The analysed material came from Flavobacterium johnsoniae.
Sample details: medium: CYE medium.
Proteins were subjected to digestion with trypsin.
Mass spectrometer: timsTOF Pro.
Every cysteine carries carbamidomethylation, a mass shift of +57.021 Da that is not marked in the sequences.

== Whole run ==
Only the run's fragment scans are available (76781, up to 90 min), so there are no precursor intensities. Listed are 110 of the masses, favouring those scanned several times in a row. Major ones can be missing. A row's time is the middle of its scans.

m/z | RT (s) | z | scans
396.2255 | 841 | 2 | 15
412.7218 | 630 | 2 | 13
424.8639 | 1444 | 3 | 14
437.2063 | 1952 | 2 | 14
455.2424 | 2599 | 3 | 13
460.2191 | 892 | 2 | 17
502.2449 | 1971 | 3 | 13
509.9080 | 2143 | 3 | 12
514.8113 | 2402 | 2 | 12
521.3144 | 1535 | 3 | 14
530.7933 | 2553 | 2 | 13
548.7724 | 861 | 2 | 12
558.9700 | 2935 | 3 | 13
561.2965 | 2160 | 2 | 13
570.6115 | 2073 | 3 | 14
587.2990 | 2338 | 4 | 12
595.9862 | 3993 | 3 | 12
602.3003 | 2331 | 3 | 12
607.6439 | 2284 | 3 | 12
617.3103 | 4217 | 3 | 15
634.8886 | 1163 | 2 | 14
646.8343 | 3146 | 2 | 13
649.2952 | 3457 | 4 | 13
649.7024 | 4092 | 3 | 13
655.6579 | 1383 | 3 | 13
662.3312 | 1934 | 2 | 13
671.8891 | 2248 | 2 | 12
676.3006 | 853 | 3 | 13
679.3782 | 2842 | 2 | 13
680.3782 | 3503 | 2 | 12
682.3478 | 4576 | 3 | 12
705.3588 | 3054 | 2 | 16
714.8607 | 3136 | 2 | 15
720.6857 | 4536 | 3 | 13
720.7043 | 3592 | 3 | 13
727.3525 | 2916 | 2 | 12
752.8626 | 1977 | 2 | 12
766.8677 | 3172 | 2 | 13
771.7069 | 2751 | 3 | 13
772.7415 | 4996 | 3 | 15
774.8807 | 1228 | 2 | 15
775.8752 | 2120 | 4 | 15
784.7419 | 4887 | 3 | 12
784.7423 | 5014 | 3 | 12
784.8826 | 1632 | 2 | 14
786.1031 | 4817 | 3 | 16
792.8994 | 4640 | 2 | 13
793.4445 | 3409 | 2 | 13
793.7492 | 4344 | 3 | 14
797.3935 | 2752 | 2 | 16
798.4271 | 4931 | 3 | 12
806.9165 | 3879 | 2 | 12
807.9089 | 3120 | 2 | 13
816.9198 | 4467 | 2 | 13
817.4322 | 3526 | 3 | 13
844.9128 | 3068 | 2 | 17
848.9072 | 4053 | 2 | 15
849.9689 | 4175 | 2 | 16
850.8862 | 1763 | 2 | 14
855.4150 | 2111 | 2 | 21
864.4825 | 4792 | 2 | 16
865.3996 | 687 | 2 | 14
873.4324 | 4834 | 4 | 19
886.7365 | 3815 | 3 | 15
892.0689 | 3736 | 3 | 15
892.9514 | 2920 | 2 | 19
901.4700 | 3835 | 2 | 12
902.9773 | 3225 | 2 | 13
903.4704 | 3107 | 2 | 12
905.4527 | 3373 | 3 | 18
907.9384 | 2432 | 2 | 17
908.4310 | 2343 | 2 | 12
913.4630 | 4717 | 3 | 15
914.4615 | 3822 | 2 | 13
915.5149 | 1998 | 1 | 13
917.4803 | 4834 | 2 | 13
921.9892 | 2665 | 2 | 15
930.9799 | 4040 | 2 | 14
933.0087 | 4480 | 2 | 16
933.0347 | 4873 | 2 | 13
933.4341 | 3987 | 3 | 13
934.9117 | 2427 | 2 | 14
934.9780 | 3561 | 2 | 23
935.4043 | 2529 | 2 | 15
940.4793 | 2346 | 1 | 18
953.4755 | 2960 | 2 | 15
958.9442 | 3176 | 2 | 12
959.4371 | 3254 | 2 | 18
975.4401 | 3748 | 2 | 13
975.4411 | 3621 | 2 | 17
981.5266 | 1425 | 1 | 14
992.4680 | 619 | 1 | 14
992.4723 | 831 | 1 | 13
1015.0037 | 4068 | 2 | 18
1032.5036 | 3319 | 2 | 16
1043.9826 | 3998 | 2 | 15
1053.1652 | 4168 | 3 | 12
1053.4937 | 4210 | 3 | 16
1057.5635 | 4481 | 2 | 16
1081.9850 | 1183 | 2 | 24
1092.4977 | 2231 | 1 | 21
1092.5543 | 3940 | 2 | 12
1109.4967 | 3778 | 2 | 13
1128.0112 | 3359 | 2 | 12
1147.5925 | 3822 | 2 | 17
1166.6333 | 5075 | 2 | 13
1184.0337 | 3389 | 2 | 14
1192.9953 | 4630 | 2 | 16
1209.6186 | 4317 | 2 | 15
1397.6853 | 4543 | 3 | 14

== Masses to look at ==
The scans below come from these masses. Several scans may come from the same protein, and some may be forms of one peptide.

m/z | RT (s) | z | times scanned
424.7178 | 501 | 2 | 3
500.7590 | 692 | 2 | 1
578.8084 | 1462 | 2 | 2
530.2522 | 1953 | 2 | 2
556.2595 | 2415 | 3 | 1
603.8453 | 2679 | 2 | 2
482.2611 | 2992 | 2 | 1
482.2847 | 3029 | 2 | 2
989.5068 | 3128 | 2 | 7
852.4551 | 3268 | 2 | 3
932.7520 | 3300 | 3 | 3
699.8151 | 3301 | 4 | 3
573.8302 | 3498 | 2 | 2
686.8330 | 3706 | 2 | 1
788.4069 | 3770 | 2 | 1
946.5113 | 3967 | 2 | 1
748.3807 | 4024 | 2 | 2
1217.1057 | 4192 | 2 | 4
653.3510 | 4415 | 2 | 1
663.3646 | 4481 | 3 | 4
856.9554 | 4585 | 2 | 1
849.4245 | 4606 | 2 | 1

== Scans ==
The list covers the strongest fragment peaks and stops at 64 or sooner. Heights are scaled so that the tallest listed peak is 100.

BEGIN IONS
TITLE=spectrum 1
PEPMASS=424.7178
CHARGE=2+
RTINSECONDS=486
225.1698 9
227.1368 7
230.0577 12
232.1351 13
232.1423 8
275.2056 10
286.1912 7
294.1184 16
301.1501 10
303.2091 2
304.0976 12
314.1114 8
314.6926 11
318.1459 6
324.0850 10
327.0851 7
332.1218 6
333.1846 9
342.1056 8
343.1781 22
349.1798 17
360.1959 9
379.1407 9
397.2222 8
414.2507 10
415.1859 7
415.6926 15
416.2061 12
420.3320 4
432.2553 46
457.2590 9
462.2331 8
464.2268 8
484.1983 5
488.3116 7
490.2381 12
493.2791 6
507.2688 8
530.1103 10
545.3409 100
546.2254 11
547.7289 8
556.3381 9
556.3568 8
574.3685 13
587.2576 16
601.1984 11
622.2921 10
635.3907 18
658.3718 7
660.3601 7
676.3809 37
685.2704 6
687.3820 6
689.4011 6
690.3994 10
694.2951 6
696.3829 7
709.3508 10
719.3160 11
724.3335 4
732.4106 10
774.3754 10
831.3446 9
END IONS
Ion assignments:
m/z 303.2091: y2 +KR
m/z 432.2553: y3 +E
m/z 545.3409: y4 +L
m/z 676.3809: y5 +M
m/z 304.0976: b3 +GDM
m/z 546.2254: b5 +LE
m/z 286.1912: y2-NH3
m/z 414.2507: y3-H2O
m/z 658.3718: y5-H2O
m/z 774.3754: y6-NH3
m/z 416.2061: prec-NH3++
Plausible peptides:
- GDMLEKR (prob. 0.98)
From: Candidate beta-glycosidase Glycoside hydrolase family 30 (Fjoh_1563, A5FJM1)

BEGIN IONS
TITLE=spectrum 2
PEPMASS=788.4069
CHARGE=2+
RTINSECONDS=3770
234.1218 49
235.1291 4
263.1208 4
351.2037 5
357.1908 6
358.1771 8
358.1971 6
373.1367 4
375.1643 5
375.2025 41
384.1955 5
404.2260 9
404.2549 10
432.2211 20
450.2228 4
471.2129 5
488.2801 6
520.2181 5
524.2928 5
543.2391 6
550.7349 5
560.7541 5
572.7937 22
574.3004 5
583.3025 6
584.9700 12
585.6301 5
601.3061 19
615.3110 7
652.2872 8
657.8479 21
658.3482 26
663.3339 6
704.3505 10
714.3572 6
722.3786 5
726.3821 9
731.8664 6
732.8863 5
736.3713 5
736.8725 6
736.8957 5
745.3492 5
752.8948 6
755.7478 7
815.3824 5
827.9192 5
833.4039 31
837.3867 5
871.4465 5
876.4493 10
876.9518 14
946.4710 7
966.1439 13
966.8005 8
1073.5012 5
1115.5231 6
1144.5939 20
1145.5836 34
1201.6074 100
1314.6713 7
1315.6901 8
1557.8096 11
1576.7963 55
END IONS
Ion assignments:
m/z 404.2549: y4
m/z 704.3505: y7 +NEG
m/z 833.4039: y8 +E
m/z 946.4710: y9 +L
m/z 1144.5939: y11 +PT
m/z 572.7937: y11++
m/z 1201.6074: y12 +G
m/z 601.3061: y12++
m/z 1314.6713: y13 +L
m/z 657.8479: y13++
m/z 375.2025: b3 +NFL
m/z 432.2211: b4 +G
m/z 1115.5231: b10
m/z 815.3824: y8-H2O
m/z 722.3786: y14-H2O++
m/z 357.1908: b3-H2O
m/z 358.1771: b3-NH3
m/z 726.3821: b7-NH3
m/z 234.1218: a2
m/z 404.2260: a4
m/z 373.1367: internal ENE
m/z 658.3482: y13++ 13C
Plausible peptides:
- NFLGPTLENEGLGSK (prob. 0.99)
From: Candidate beta-glycosidase Glycoside hydrolase family 30 (Fjoh_1563, A5FJM1)

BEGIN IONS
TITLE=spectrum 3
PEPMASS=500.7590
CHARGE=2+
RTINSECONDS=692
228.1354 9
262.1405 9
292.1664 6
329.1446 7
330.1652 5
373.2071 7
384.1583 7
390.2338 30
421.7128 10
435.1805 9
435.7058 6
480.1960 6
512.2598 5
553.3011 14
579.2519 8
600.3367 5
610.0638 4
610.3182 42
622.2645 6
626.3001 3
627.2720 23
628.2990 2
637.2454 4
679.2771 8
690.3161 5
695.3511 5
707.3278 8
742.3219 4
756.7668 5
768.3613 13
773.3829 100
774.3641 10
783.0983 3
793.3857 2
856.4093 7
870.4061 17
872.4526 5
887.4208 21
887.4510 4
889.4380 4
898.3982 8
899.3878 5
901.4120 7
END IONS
Ion assignments:
m/z 262.1405: y2 +DK
m/z 390.2338: y3 +K
m/z 553.3011: y4 +Y
m/z 610.3182: y5 +G
m/z 773.3829: y6 +Y
m/z 887.4208: y7 +N
m/z 228.1354: b2 +LN
m/z 373.2071: y3-NH3
m/z 870.4061: y7-NH3
m/z 435.7058: y7-NH3++
m/z 292.1664: internal YK
m/z 384.1583: internal YGY
Plausible peptides:
- LNYGYKDK (prob. 0.99)
From: SusC-like TonB-dependent receptor (Fjoh_3127, A5FF77)

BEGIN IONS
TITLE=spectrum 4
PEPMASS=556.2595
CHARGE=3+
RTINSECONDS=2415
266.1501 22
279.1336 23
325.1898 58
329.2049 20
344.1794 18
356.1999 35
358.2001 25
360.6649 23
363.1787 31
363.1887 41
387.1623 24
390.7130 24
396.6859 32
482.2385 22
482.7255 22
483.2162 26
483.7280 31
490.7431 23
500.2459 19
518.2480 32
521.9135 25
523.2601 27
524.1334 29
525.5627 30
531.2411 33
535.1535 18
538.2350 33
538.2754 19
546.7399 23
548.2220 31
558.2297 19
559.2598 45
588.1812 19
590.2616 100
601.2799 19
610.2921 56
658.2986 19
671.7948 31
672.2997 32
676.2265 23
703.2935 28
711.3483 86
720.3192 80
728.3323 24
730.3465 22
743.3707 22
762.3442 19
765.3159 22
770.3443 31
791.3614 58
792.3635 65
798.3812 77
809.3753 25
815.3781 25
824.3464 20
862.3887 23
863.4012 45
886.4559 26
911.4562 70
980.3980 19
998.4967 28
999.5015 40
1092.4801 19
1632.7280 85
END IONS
Ion assignments:
m/z 363.1787: y3 +MGR
m/z 500.2459: y4 +H
m/z 279.1336: y5++ +G
m/z 720.3192: y6 +Y
m/z 360.6649: y6++
m/z 791.3614: y7 +A
m/z 862.3887: y8 +A
m/z 1092.4801: y10 +ET
m/z 546.7399: y10++
m/z 590.2616: y11++ +S
m/z 671.7948: y12++ +Y
m/z 728.3323: y13++ +I
m/z 325.1898: b3 +NPI
m/z 483.2162: y4-NH3
m/z 703.2935: y6-NH3
m/z 538.2350: y10-NH3++
m/z 672.2997: y12++ 13C
Plausible peptides:
- NPIYSETAAYGHMGR (prob. 0.99)
From: S-adenosylmethionine synthase (metK, A5FJU1)

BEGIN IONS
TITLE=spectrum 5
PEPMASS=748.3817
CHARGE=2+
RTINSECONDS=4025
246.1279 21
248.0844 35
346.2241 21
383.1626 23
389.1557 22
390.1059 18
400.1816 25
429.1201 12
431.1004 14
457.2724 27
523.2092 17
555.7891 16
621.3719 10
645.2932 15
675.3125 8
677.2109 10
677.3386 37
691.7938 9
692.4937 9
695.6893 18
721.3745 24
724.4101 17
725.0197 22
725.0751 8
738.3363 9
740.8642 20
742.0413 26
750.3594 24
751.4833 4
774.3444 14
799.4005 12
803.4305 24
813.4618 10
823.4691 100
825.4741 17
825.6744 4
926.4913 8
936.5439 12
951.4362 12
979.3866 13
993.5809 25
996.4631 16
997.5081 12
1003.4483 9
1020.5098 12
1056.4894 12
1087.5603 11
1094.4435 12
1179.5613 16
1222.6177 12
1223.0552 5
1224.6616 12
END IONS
Ion assignments:
m/z 621.3719: y5
m/z 823.4691: y7 +TT
m/z 936.5439: y8 +I
m/z 993.5809: y9 +G
m/z 389.1557: b3 +LCD
m/z 774.3444: b7
m/z 246.1279: a2
m/z 390.1059: internal CDN
m/z 400.1816: internal DNGI
Plausible peptides:
- LCDNGITTYIIGR (prob. 0.99)
From: Short-chain dehydrogenase/reductase SDR (Fjoh_1994, A5FIE3)

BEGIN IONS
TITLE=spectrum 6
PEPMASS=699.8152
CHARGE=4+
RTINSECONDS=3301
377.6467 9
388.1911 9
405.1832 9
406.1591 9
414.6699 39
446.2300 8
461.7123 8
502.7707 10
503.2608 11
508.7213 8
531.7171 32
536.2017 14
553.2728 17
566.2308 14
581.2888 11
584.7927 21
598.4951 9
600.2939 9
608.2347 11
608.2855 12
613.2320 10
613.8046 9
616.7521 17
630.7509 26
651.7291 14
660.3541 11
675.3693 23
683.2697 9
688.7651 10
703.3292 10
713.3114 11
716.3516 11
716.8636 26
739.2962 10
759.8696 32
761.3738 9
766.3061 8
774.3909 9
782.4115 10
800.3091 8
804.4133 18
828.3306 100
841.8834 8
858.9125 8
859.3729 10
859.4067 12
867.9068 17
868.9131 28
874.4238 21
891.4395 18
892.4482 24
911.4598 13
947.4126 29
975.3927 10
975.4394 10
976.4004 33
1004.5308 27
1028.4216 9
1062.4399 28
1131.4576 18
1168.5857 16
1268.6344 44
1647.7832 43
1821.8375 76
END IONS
Ion assignments:
m/z 675.3693: y6
m/z 804.4133: y7 +E
m/z 891.4395: y8 +S
m/z 446.2300: y8++
m/z 1004.5308: y9 +I
m/z 502.7707: y9++
m/z 1268.6344: y11 +TY
m/z 716.3516: y12++ +Y
m/z 759.8696: y13++ +S
m/z 1647.7832: y14 +E
m/z 867.9068: y15++ +S
m/z 1821.8375: y16 +S
m/z 553.2728: b5
m/z 713.3114: b6 +C
m/z 828.3306: b7 +D
m/z 414.6699: b7++
m/z 975.3927: b8 +F
m/z 1062.4399: b9 +S
m/z 531.7171: b9++
m/z 683.2697: b12++ +SES
m/z 874.4238: y8-NH3
m/z 858.9125: y15-H2O++
m/z 859.4067: y15-NH3++
m/z 406.1591: b7-NH3++
m/z 1131.4576: b10-H2O
m/z 566.2308: b10-H2O++
m/z 630.7509: b11-H2O++
Plausible peptides:
- TNIHSCDFSSESYTYISEGDKDLK (prob. 0.99)
From: Candidate beta-glycosidase Glycoside hydrolase family 30 (Fjoh_1563, A5FJM1)

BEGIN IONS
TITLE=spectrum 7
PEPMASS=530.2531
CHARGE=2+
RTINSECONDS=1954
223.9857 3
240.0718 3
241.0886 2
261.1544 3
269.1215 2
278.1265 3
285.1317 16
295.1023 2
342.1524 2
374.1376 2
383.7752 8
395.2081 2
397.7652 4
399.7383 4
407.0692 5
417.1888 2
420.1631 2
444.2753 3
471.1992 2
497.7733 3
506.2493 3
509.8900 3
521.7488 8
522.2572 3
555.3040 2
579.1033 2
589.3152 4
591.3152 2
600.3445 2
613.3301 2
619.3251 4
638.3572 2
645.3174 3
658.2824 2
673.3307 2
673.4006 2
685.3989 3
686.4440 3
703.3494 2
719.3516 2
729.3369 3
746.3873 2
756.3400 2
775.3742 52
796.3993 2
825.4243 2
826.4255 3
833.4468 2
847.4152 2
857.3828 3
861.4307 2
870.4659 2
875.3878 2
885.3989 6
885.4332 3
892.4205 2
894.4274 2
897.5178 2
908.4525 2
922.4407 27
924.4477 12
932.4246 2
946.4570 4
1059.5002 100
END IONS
Ion assignments:
m/z 589.3152: y4
m/z 775.3742: y6 +GE
m/z 922.4407: y7 +F
m/z 285.1317: b2 +HF
m/z 342.1524: b3 +G
m/z 471.1992: b4 +E
m/z 756.3400: b6 +WV
m/z 885.3989: b7 +E
m/z 521.7488: prec-NH3++
m/z 1059.5002: prec
Plausible peptides:
- HFGEWVER (prob. 0.99)
From: Glutamate dehydrogenase (SAMN05444388_109105, A0A1M5S2S7)

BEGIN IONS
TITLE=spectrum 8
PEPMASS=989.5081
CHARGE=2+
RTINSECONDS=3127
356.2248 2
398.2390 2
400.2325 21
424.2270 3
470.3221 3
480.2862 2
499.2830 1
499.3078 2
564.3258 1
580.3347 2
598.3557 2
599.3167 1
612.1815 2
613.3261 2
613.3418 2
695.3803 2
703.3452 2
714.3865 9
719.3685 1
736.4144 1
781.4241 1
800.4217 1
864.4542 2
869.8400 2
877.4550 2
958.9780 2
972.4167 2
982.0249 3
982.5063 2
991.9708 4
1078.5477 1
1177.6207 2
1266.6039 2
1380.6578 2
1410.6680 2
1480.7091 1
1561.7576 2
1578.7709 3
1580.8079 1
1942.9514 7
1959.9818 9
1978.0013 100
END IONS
Ion assignments:
m/z 400.2325: y3 +PQR
m/z 499.3078: y4 +V
m/z 613.3418: y5 +N
m/z 714.3865: y6 +T
m/z 877.4550: y7 +Y
m/z 1078.5477: y9 +SN
m/z 1266.6039: y11 +ST
m/z 1380.6578: y12 +N
m/z 398.2390: b4
m/z 598.3557: b6 +VT
m/z 1578.7709: b15
m/z 480.2862: b5-NH3
m/z 580.3347: b6-H2O
m/z 695.3803: b7-NH3
m/z 781.4241: b8-H2O
m/z 1561.7576: b15-NH3
m/z 1978.0013: prec
Plausible peptides:
- IGLNVTNSTSNYTNVPQR (prob. 0.99)
From: SusC-like TonB-dependent receptor (Fjoh_3127, A5FF77)

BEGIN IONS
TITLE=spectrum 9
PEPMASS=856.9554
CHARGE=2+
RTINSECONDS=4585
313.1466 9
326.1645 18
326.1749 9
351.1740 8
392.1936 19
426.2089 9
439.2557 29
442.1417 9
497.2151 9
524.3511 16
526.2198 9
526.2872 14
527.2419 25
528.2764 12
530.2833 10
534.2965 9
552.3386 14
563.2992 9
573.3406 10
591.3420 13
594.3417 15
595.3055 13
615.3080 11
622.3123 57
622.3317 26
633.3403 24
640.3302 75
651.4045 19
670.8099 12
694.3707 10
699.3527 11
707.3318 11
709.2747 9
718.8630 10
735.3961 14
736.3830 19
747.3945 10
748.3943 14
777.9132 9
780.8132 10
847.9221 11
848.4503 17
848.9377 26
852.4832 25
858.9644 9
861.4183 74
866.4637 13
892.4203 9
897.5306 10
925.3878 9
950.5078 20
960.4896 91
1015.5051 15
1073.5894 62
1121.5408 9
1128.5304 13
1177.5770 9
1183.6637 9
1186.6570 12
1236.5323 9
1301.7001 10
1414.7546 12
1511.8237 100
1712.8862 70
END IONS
Ion assignments:
m/z 392.1936: y3 +NMK
m/z 633.3403: y6 +AGI
m/z 747.3945: y7 +N
m/z 861.4183: y8 +N
m/z 960.4896: y9 +V
m/z 1073.5894: y10 +L
m/z 1186.6570: y11 +I
m/z 1301.7001: y12 +D
m/z 1414.7546: y13 +I
m/z 1511.8237: y14 +P
m/z 527.2419: b5
m/z 640.3302: b6 +I
m/z 852.4832: b8 +LV
m/z 622.3123: b6-H2O
m/z 735.3961: b7-H2O
m/z 736.3830: b7-NH3
m/z 848.4503: prec-NH3++
m/z 439.2557: internal PIDI
m/z 552.3386: internal PIDIL
m/z 651.4045: internal PIDILV
Plausible peptides:
- NSPIDILVNNAGINMK (prob. 0.99)
From: Short-chain dehydrogenase/reductase SDR (Fjoh_1994, A5FIE3)

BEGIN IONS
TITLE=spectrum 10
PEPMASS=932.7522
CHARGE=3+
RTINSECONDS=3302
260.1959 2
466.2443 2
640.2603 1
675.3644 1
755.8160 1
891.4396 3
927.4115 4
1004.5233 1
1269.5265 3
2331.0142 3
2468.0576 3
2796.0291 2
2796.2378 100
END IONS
Same neutral mass as scan 6, at another charge and at about the same time. Shared peaks include scan 6's y6, y8 and y9.
Ion assignments:
m/z 260.1959: y2 +LK
m/z 675.3644: y6
m/z 891.4396: y8 +SE
m/z 1004.5233: y9 +I
m/z 2331.0142: y20
m/z 2468.0576: y21 +H
m/z 466.2443: b4
m/z 2796.2378: prec
Plausible peptides:
- TNIHSCDFSSESYTYISEGDKDLK (prob. 0.90)
From: Candidate beta-glycosidase Glycoside hydrolase family 30 (Fjoh_1563, A5FJM1)

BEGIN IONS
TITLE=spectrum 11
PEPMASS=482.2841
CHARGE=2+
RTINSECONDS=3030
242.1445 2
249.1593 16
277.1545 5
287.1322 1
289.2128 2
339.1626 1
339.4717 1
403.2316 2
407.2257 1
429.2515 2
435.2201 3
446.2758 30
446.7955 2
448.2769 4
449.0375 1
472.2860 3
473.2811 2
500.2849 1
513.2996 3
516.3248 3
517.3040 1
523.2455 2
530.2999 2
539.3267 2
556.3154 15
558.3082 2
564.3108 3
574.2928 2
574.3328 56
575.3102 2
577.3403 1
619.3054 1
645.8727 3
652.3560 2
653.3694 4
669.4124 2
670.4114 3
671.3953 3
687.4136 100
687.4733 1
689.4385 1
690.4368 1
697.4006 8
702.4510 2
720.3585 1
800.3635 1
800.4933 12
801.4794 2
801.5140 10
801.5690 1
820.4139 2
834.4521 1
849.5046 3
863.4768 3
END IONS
Ion assignments:
m/z 446.2758: y4
m/z 574.3328: y5 +Q
m/z 687.4136: y6 +L
m/z 800.4933: y7 +L
m/z 277.1545: b2 +YL
m/z 575.3102: b5 +LQG
m/z 429.2515: y4-NH3
m/z 556.3154: y5-H2O
m/z 669.4124: y6-H2O
m/z 500.2849: b4-H2O
m/z 249.1593: a2
m/z 473.2811: prec-H2O++
m/z 287.1322: internal QGT
Plausible peptides:
- YLLQGTLR (prob. 0.99)
From: SusC-like TonB-dependent receptor (Fjoh_3127, A5FF77)

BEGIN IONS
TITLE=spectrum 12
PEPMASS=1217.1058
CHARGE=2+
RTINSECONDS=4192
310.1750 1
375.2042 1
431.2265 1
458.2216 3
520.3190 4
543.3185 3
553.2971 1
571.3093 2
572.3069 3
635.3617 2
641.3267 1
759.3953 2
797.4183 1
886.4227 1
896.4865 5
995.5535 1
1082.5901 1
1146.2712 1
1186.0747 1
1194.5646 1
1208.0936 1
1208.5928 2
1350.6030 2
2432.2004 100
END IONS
Ion assignments: no assignments
Plausible peptides: unidentified
Some peaks fit a peptide that may have been co-isolated: LGSEAISTYENGQSVVYNPLYK (2+), giving y2 310.1750, b5 458.2216, b6 571.3093, y6 797.4183, y7 896.4865, y8 995.5535, y9 1082.5901

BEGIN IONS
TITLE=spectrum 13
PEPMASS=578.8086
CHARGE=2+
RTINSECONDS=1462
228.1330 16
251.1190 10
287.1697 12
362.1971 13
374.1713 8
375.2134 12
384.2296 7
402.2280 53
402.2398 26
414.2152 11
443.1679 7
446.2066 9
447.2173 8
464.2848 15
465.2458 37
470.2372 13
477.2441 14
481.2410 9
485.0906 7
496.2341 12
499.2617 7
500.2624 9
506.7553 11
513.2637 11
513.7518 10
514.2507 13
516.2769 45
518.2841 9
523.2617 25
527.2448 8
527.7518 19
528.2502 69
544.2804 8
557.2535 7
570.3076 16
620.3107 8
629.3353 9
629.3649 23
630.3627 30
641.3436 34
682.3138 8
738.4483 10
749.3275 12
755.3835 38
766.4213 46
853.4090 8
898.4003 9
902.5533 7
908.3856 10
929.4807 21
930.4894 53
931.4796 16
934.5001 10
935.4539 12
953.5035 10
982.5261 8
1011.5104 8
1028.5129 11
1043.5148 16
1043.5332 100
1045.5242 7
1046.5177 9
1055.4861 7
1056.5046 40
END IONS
Ion assignments:
m/z 402.2398: y4
m/z 516.2769: y5 +N
m/z 629.3649: y6 +I
m/z 766.4213: y7 +H
m/z 929.4807: y8 +Y
m/z 465.2458: y8++
m/z 1043.5332: y9 +N
m/z 228.1330: b2 +IN
m/z 528.2502: b4 +YH
m/z 641.3436: b5 +I
m/z 755.3835: b6 +N
m/z 477.2441: b8++ +PT
m/z 287.1697: y3-H2O
m/z 384.2296: y4-H2O
m/z 513.2637: y9-H2O++
m/z 513.7518: y9-NH3++
m/z 374.1713: b3-NH3
m/z 500.2624: a4
m/z 414.2152: internal YHI
m/z 514.2507: y9-NH3++ 13C
Plausible peptides:
- INYHINPTGK (prob. 0.99)
From: S-adenosylmethionine synthase (metK, A5FJU1)

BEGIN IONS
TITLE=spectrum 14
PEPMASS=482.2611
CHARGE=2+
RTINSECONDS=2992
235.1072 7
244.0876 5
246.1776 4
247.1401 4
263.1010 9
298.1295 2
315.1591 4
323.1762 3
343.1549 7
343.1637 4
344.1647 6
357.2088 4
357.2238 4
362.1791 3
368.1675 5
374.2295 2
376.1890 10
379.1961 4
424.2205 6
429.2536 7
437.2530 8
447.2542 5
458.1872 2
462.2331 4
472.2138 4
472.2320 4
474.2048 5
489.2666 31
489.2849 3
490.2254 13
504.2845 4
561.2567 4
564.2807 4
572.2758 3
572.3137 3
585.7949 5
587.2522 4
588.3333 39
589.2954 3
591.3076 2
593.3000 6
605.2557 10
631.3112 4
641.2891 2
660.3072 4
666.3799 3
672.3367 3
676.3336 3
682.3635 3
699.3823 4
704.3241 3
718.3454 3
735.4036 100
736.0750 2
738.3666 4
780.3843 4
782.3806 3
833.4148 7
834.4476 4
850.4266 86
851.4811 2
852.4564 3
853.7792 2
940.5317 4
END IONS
Ion assignments:
m/z 246.1776: y2 +VK
m/z 489.2666: y4 +DQ
m/z 588.3333: y5 +V
m/z 735.4036: y6 +F
m/z 850.4266: y7 +D
m/z 376.1890: b3 +LDF
m/z 718.3454: b6 +VDQ
m/z 357.2088: y3-NH3
m/z 472.2320: y4-NH3
m/z 833.4148: y7-NH3
m/z 572.2758: b5-H2O
m/z 235.1072: internal DF-CO
m/z 263.1010: internal DF
m/z 343.1637: internal VDQ
Plausible peptides:
- LDFVDQVK (prob. 0.99)
From: S-adenosylmethionine synthase (metK, A5FJU1)

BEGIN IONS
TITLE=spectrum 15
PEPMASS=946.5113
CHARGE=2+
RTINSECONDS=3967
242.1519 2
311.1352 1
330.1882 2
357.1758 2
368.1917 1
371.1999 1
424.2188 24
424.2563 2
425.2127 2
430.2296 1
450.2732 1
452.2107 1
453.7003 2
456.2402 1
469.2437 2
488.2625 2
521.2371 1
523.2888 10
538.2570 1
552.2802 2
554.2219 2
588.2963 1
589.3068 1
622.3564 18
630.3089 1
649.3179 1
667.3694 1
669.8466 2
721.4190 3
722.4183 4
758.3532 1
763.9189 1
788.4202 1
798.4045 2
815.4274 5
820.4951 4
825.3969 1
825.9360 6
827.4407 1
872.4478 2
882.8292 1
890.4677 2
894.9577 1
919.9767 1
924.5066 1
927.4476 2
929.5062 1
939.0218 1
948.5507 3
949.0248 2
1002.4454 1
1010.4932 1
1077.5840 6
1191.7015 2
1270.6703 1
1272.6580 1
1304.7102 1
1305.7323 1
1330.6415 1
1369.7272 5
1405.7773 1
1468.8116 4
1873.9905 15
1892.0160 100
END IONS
Ion assignments:
m/z 424.2188: y4
m/z 523.2888: y5 +V
m/z 622.3564: y6 +V
m/z 721.4190: y7 +V
m/z 820.4951: y8 +V
m/z 948.5507: y9 +Q
m/z 1077.5840: y10 +E
m/z 1304.7102: y12 +NL
m/z 1405.7773: y13 +T
m/z 825.9360: y16++ +SGT
m/z 242.1519: b2 +LQ
m/z 588.2963: b6
m/z 815.4274: b8 +NL
m/z 1270.6703: b12
m/z 1369.7272: b13 +V
m/z 1468.8116: b14 +V
m/z 368.1917: b4-H2O
m/z 469.2437: b5-H2O
m/z 798.4045: b8-NH3
m/z 927.4476: b9-NH3
m/z 1892.0160: prec
m/z 357.1758: internal NLE
m/z 430.2296: internal TTNL
Plausible peptides:
- LQSGTTNLEQVVVVGYGK (prob. 0.99)
From: SusC-like TonB-dependent receptor (Fjoh_3127, A5FF77)

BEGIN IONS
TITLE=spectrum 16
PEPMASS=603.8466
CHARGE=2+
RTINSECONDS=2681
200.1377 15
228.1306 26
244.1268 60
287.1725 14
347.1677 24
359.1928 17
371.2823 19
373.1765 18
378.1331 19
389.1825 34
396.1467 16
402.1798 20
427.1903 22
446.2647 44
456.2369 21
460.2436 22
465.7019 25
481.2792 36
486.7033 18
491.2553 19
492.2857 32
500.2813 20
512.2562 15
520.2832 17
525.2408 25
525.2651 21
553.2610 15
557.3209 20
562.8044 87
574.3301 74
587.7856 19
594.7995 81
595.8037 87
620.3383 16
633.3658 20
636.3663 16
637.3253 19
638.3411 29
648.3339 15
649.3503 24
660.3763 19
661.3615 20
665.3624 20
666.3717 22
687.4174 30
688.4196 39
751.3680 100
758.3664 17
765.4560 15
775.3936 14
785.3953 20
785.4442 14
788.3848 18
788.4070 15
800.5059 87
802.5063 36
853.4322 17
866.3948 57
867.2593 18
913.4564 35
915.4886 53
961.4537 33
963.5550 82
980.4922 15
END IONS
Against scan 11, the neutral mass is about 243.12 Da heavier. The peaks in common include that scan's y4, y5, y6 and y7. Moved by the same mass: that scan's b2 to 520.2832 (b4 here).
Ion assignments:
m/z 446.2647: y4
m/z 574.3301: y5 +Q
m/z 687.4174: y6 +L
m/z 800.5059: y7 +L
m/z 963.5550: y8 +Y
m/z 244.1268: b2 +DK
m/z 520.2832: b4 +YL
m/z 633.3658: b5 +L
m/z 460.2436: b8++ +QGT
m/z 389.1825: b3-H2O
Plausible peptides:
- DKYLLQGTLR (prob. 0.99)
From: SusC-like TonB-dependent receptor (Fjoh_3127, A5FF77)

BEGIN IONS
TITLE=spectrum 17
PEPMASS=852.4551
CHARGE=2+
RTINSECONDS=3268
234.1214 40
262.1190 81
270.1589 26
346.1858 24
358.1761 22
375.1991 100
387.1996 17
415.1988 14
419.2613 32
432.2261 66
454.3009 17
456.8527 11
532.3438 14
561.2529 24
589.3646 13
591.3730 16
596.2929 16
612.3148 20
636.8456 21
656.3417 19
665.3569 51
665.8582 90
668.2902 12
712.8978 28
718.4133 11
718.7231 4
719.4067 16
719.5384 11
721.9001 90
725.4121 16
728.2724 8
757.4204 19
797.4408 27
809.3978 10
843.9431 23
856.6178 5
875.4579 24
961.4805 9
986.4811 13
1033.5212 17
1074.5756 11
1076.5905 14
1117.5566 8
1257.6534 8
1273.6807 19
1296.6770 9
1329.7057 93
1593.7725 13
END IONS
Relative to scan 2, this peptide measures about 128.10 Da heavier. The peaks in common include scan 2's b3 and b4. Moved by the same mass, divided by the ion's charge: that scan's y4 to 532.3438 (y5 here), y8 to 961.4805 (y9 here), y9 to 1074.5756 (y10 here), y11++ to 636.8456 (y12++ here), y12 to 1329.7057 (y13 here).
Ion assignments:
m/z 419.2613: y4
m/z 532.3438: y5 +L
m/z 589.3646: y6 +G
m/z 718.4133: y7 +E
m/z 961.4805: y9 +EN
m/z 1074.5756: y10 +L
m/z 636.8456: y12++ +PT
m/z 1329.7057: y13 +G
m/z 665.3569: y13++
m/z 721.9001: y14++ +L
m/z 262.1190: b2 +NF
m/z 375.1991: b3 +L
m/z 432.2261: b4 +G
m/z 986.4811: b9
m/z 656.3417: y13-H2O++
m/z 712.8978: y14-H2O++
m/z 358.1761: b3-NH3
m/z 415.1988: b4-NH3
m/z 612.3148: b6-H2O
m/z 725.4121: b7-H2O
m/z 234.1214: a2
m/z 843.9431: prec-NH3++
Plausible peptides:
- NFLGPTLENEGLGSKK (prob. 0.99)
From: Candidate beta-glycosidase Glycoside hydrolase family 30 (Fjoh_1563, A5FJM1)

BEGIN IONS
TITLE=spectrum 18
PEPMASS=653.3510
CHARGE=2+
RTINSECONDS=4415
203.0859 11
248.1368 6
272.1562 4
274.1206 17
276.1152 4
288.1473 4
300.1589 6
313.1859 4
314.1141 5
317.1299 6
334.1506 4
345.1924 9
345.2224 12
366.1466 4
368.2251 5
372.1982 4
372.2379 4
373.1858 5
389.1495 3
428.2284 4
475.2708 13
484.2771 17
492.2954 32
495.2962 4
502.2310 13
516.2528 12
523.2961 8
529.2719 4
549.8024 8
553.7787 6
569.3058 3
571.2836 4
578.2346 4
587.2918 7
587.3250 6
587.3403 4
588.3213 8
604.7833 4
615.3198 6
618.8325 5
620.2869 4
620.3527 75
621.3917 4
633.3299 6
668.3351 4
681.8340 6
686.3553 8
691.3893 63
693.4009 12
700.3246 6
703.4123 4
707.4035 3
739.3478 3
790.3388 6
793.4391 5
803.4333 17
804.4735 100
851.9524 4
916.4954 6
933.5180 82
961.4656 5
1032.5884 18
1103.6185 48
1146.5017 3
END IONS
Ion assignments:
m/z 345.2224: y3 +GIR
m/z 492.2954: y4 +F
m/z 620.3527: y5 +Q
m/z 691.3893: y6 +A
m/z 804.4735: y7 +L
m/z 933.5180: y8 +E
m/z 1032.5884: y9 +V
m/z 1103.6185: y10 +A
m/z 203.0859: b2 +AM
m/z 274.1206: b3 +A
m/z 373.1858: b4 +V
m/z 502.2310: b5 +E
m/z 615.3198: b6 +L
m/z 686.3553: b7 +A
m/z 961.4656: b9 +QF
m/z 475.2708: y4-NH3
m/z 916.4954: y8-NH3
m/z 668.3351: b7-H2O
m/z 587.3250: a6
m/z 313.1859: internal LAQ
Plausible peptides:
- AMAVELAQFGIR (prob. 0.99)
From: Short-chain dehydrogenase/reductase SDR (Fjoh_1994, A5FIE3)

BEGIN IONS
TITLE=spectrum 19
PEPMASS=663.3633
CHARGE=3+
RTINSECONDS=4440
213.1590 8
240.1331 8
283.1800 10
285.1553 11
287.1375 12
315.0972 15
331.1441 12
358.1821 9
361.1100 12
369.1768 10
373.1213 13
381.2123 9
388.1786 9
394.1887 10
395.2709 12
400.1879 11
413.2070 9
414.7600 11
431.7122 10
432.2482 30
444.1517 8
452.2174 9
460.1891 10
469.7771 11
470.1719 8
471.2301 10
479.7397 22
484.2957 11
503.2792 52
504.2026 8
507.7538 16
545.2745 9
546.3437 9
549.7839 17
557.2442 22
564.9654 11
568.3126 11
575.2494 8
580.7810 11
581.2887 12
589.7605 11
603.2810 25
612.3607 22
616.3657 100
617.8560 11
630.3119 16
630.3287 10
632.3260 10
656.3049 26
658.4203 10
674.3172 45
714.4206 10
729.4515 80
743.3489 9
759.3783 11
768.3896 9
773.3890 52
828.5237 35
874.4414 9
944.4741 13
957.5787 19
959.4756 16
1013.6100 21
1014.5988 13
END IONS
Ion assignments:
m/z 432.2482: y4
m/z 503.2792: y5 +A
m/z 616.3657: y6 +L
m/z 729.4515: y7 +I
m/z 828.5237: y8 +V
m/z 414.7600: y8++
m/z 1013.6100: y10 +GQ
m/z 714.4206: y14++
m/z 331.1441: b3 +VAC
m/z 460.1891: b4 +E
m/z 674.3172: b6 +TL
m/z 773.3890: b7 +V
m/z 874.4414: b8 +T
m/z 656.3049: b6-H2O
m/z 213.1590: internal LV
m/z 285.1553: internal GQV
m/z 287.1375: internal TGQ
Plausible peptides:
- VACETLVTTGQVILAGEVK (prob. 0.99)
From: S-adenosylmethionine synthase (metK, A5FJU1)

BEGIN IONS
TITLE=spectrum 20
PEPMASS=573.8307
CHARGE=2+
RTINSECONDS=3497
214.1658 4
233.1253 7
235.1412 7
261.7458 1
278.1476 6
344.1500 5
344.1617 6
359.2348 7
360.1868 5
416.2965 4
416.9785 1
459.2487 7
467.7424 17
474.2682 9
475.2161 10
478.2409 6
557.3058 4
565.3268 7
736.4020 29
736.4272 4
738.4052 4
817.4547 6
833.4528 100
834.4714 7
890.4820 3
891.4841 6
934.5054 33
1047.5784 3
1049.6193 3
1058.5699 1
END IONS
Ion assignments:
m/z 359.2348: y3 +IAR
m/z 474.2682: y4 +D
m/z 736.4020: y6 +YV
m/z 833.4528: y7 +P
m/z 934.5054: y8 +T
m/z 1047.5784: y9 +I
m/z 360.1868: y6-NH3++
m/z 459.2487: y8-NH3++
m/z 565.3268: prec-NH3++
m/z 475.2161: internal PYVD
Plausible peptides:
- VITPYVDIAR (prob. 0.99)
From: Ribonuclease 3 (rnc, A0A1M6Q2R7)

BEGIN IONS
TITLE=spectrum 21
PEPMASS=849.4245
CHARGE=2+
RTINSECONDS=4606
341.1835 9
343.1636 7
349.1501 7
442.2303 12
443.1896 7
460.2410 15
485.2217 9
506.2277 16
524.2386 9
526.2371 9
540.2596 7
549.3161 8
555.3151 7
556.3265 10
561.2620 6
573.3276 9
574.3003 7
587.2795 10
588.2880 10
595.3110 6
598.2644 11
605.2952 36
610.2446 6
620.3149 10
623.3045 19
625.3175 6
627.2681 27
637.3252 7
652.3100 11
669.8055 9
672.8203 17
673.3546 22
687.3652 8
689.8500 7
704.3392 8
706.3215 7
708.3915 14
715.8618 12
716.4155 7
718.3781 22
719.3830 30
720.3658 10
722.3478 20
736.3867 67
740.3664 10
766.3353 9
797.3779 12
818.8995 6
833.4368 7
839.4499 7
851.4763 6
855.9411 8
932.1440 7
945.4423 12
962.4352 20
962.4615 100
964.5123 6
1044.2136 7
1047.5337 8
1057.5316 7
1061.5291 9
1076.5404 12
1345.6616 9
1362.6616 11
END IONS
Ion assignments:
m/z 766.3353: y8
m/z 962.4615: y10 +PV
m/z 524.2386: b5
m/z 623.3045: b6 +V
m/z 736.3867: b7 +L
m/z 833.4368: b8 +P
m/z 1047.5337: b10 +VD
m/z 1362.6616: b14
m/z 945.4423: y10-NH3
m/z 1057.5316: y11-H2O
m/z 506.2277: b5-H2O
m/z 605.2952: b6-H2O
m/z 718.3781: b7-H2O
m/z 595.3110: a6
m/z 708.3915: a7
Plausible peptides:
- YTTGTVLPVDGGNSIGF (prob. 0.90)
From: Short-chain dehydrogenase/reductase SDR (Fjoh_1994, A5FIE3)

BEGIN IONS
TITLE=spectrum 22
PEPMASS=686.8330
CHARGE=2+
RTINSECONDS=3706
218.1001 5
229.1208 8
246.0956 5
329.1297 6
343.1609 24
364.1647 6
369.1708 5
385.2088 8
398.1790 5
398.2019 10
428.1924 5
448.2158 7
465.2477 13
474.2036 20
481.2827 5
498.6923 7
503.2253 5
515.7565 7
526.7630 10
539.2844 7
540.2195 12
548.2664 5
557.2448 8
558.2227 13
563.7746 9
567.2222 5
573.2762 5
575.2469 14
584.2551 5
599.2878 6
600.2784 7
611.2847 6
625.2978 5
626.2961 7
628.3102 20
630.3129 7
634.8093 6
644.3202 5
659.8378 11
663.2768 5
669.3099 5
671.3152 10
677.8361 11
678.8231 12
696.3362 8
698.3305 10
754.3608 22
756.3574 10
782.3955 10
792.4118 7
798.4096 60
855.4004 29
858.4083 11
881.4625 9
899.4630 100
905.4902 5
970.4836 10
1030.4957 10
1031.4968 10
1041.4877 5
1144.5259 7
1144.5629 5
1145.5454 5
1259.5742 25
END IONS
Ion assignments:
m/z 465.2477: y4
m/z 628.3102: y5 +Y
m/z 798.4096: y7 +LG
m/z 899.4630: y8 +T
m/z 1030.4957: y9 +M
m/z 515.7565: y9++
m/z 1144.5629: y10 +N
m/z 1259.5742: y11 +D
m/z 229.1208: b2 +LD
m/z 343.1609: b3 +N
m/z 474.2036: b4 +M
m/z 575.2469: b5 +T
m/z 448.2158: y4-NH3
m/z 611.2847: y5-NH3
m/z 881.4625: y8-H2O
m/z 563.7746: y10-H2O++
m/z 557.2448: b5-H2O
m/z 558.2227: b5-NH3
m/z 671.3152: b6-NH3
m/z 677.8361: prec-H2O++
m/z 1031.4968: y9 13C
Plausible peptides:
- LDNMTLGYNFGK (prob. 0.99)
From: SusC-like TonB-dependent receptor (Fjoh_3127, A5FF77)

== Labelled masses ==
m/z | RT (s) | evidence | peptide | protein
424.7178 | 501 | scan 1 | GDMLEKR | Candidate beta-glycosidase Glycoside hydrolase family 30 (A5FJM1)
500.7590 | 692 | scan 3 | LNYGYKDK | SusC-like TonB-dependent receptor (A5FF77)
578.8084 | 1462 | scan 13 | INYHINPTGK | metK
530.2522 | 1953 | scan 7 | HFGEWVER | Glutamate dehydrogenase (A0A1M5S2S7)
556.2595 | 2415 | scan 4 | NPIYSETAAYGHMGR | metK
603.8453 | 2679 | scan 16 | DKYLLQGTLR | SusC-like TonB-dependent receptor (A5FF77)
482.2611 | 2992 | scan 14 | LDFVDQVK | metK
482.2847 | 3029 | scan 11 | YLLQGTLR | SusC-like TonB-dependent receptor (A5FF77)
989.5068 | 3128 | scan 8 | IGLNVTNSTSNYTNVPQR | SusC-like TonB-dependent receptor (A5FF77)
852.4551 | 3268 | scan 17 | NFLGPTLENEGLGSKK | Candidate beta-glycosidase Glycoside hydrolase family 30 (A5FJM1)
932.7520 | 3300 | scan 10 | TNIHSCDFSSESYTYISEGDKDLK | Candidate beta-glycosidase Glycoside hydrolase family 30 (A5FJM1)
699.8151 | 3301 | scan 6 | TNIHSCDFSSESYTYISEGDKDLK | Candidate beta-glycosidase Glycoside hydrolase family 30 (A5FJM1)
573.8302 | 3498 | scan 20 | VITPYVDIAR | rnc
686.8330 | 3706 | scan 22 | LDNMTLGYNFGK | SusC-like TonB-dependent receptor (A5FF77)
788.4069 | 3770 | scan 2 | NFLGPTLENEGLGSK | Candidate beta-glycosidase Glycoside hydrolase family 30 (A5FJM1)
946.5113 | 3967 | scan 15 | LQSGTTNLEQVVVVGYGK | SusC-like TonB-dependent receptor (A5FF77)
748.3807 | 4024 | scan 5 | LCDNGITTYIIGR | Short-chain dehydrogenase/reductase SDR (A5FIE3)
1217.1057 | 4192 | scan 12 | unassigned | -
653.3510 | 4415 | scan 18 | AMAVELAQFGIR | Short-chain dehydrogenase/reductase SDR (A5FIE3)
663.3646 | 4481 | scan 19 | VACETLVTTGQVILAGEVK | metK
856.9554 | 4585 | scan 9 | NSPIDILVNNAGINMK | Short-chain dehydrogenase/reductase SDR (A5FIE3)
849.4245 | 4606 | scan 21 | YTTGTVLPVDGGNSIGF | Short-chain dehydrogenase/reductase SDR (A5FIE3)

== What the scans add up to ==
- Scans 1, 2, 6, 10 and 17: 4 peptides of Candidate beta-glycosidase Glycoside hydrolase family 30 (Fjoh_1563, A5FJM1). These scans cover residues 126-149, 257-272 and 281-287 of its 487 residues.
- Scans 3, 8, 11, 15, 16 and 22: 6 peptides of SusC-like TonB-dependent receptor (Fjoh_3127, A5FF77). These scans cover residues 96-113, 348-365, 576-591 and 933-944 of its 1003 residues.
- Scans 4, 13, 14 and 19: 4 peptides of S-adenosylmethionine synthase (metK, A5FJU1). These scans cover residues 39-57, 231-240, 361-375 and 404-411 of its 416 residues.
- Scans 5, 9, 18 and 21: 4 peptides of Short-chain dehydrogenase/reductase SDR (Fjoh_1994, A5FIE3). These scans cover residues 23-35, 74-89, 161-172 and 229-245 of its 245 residues.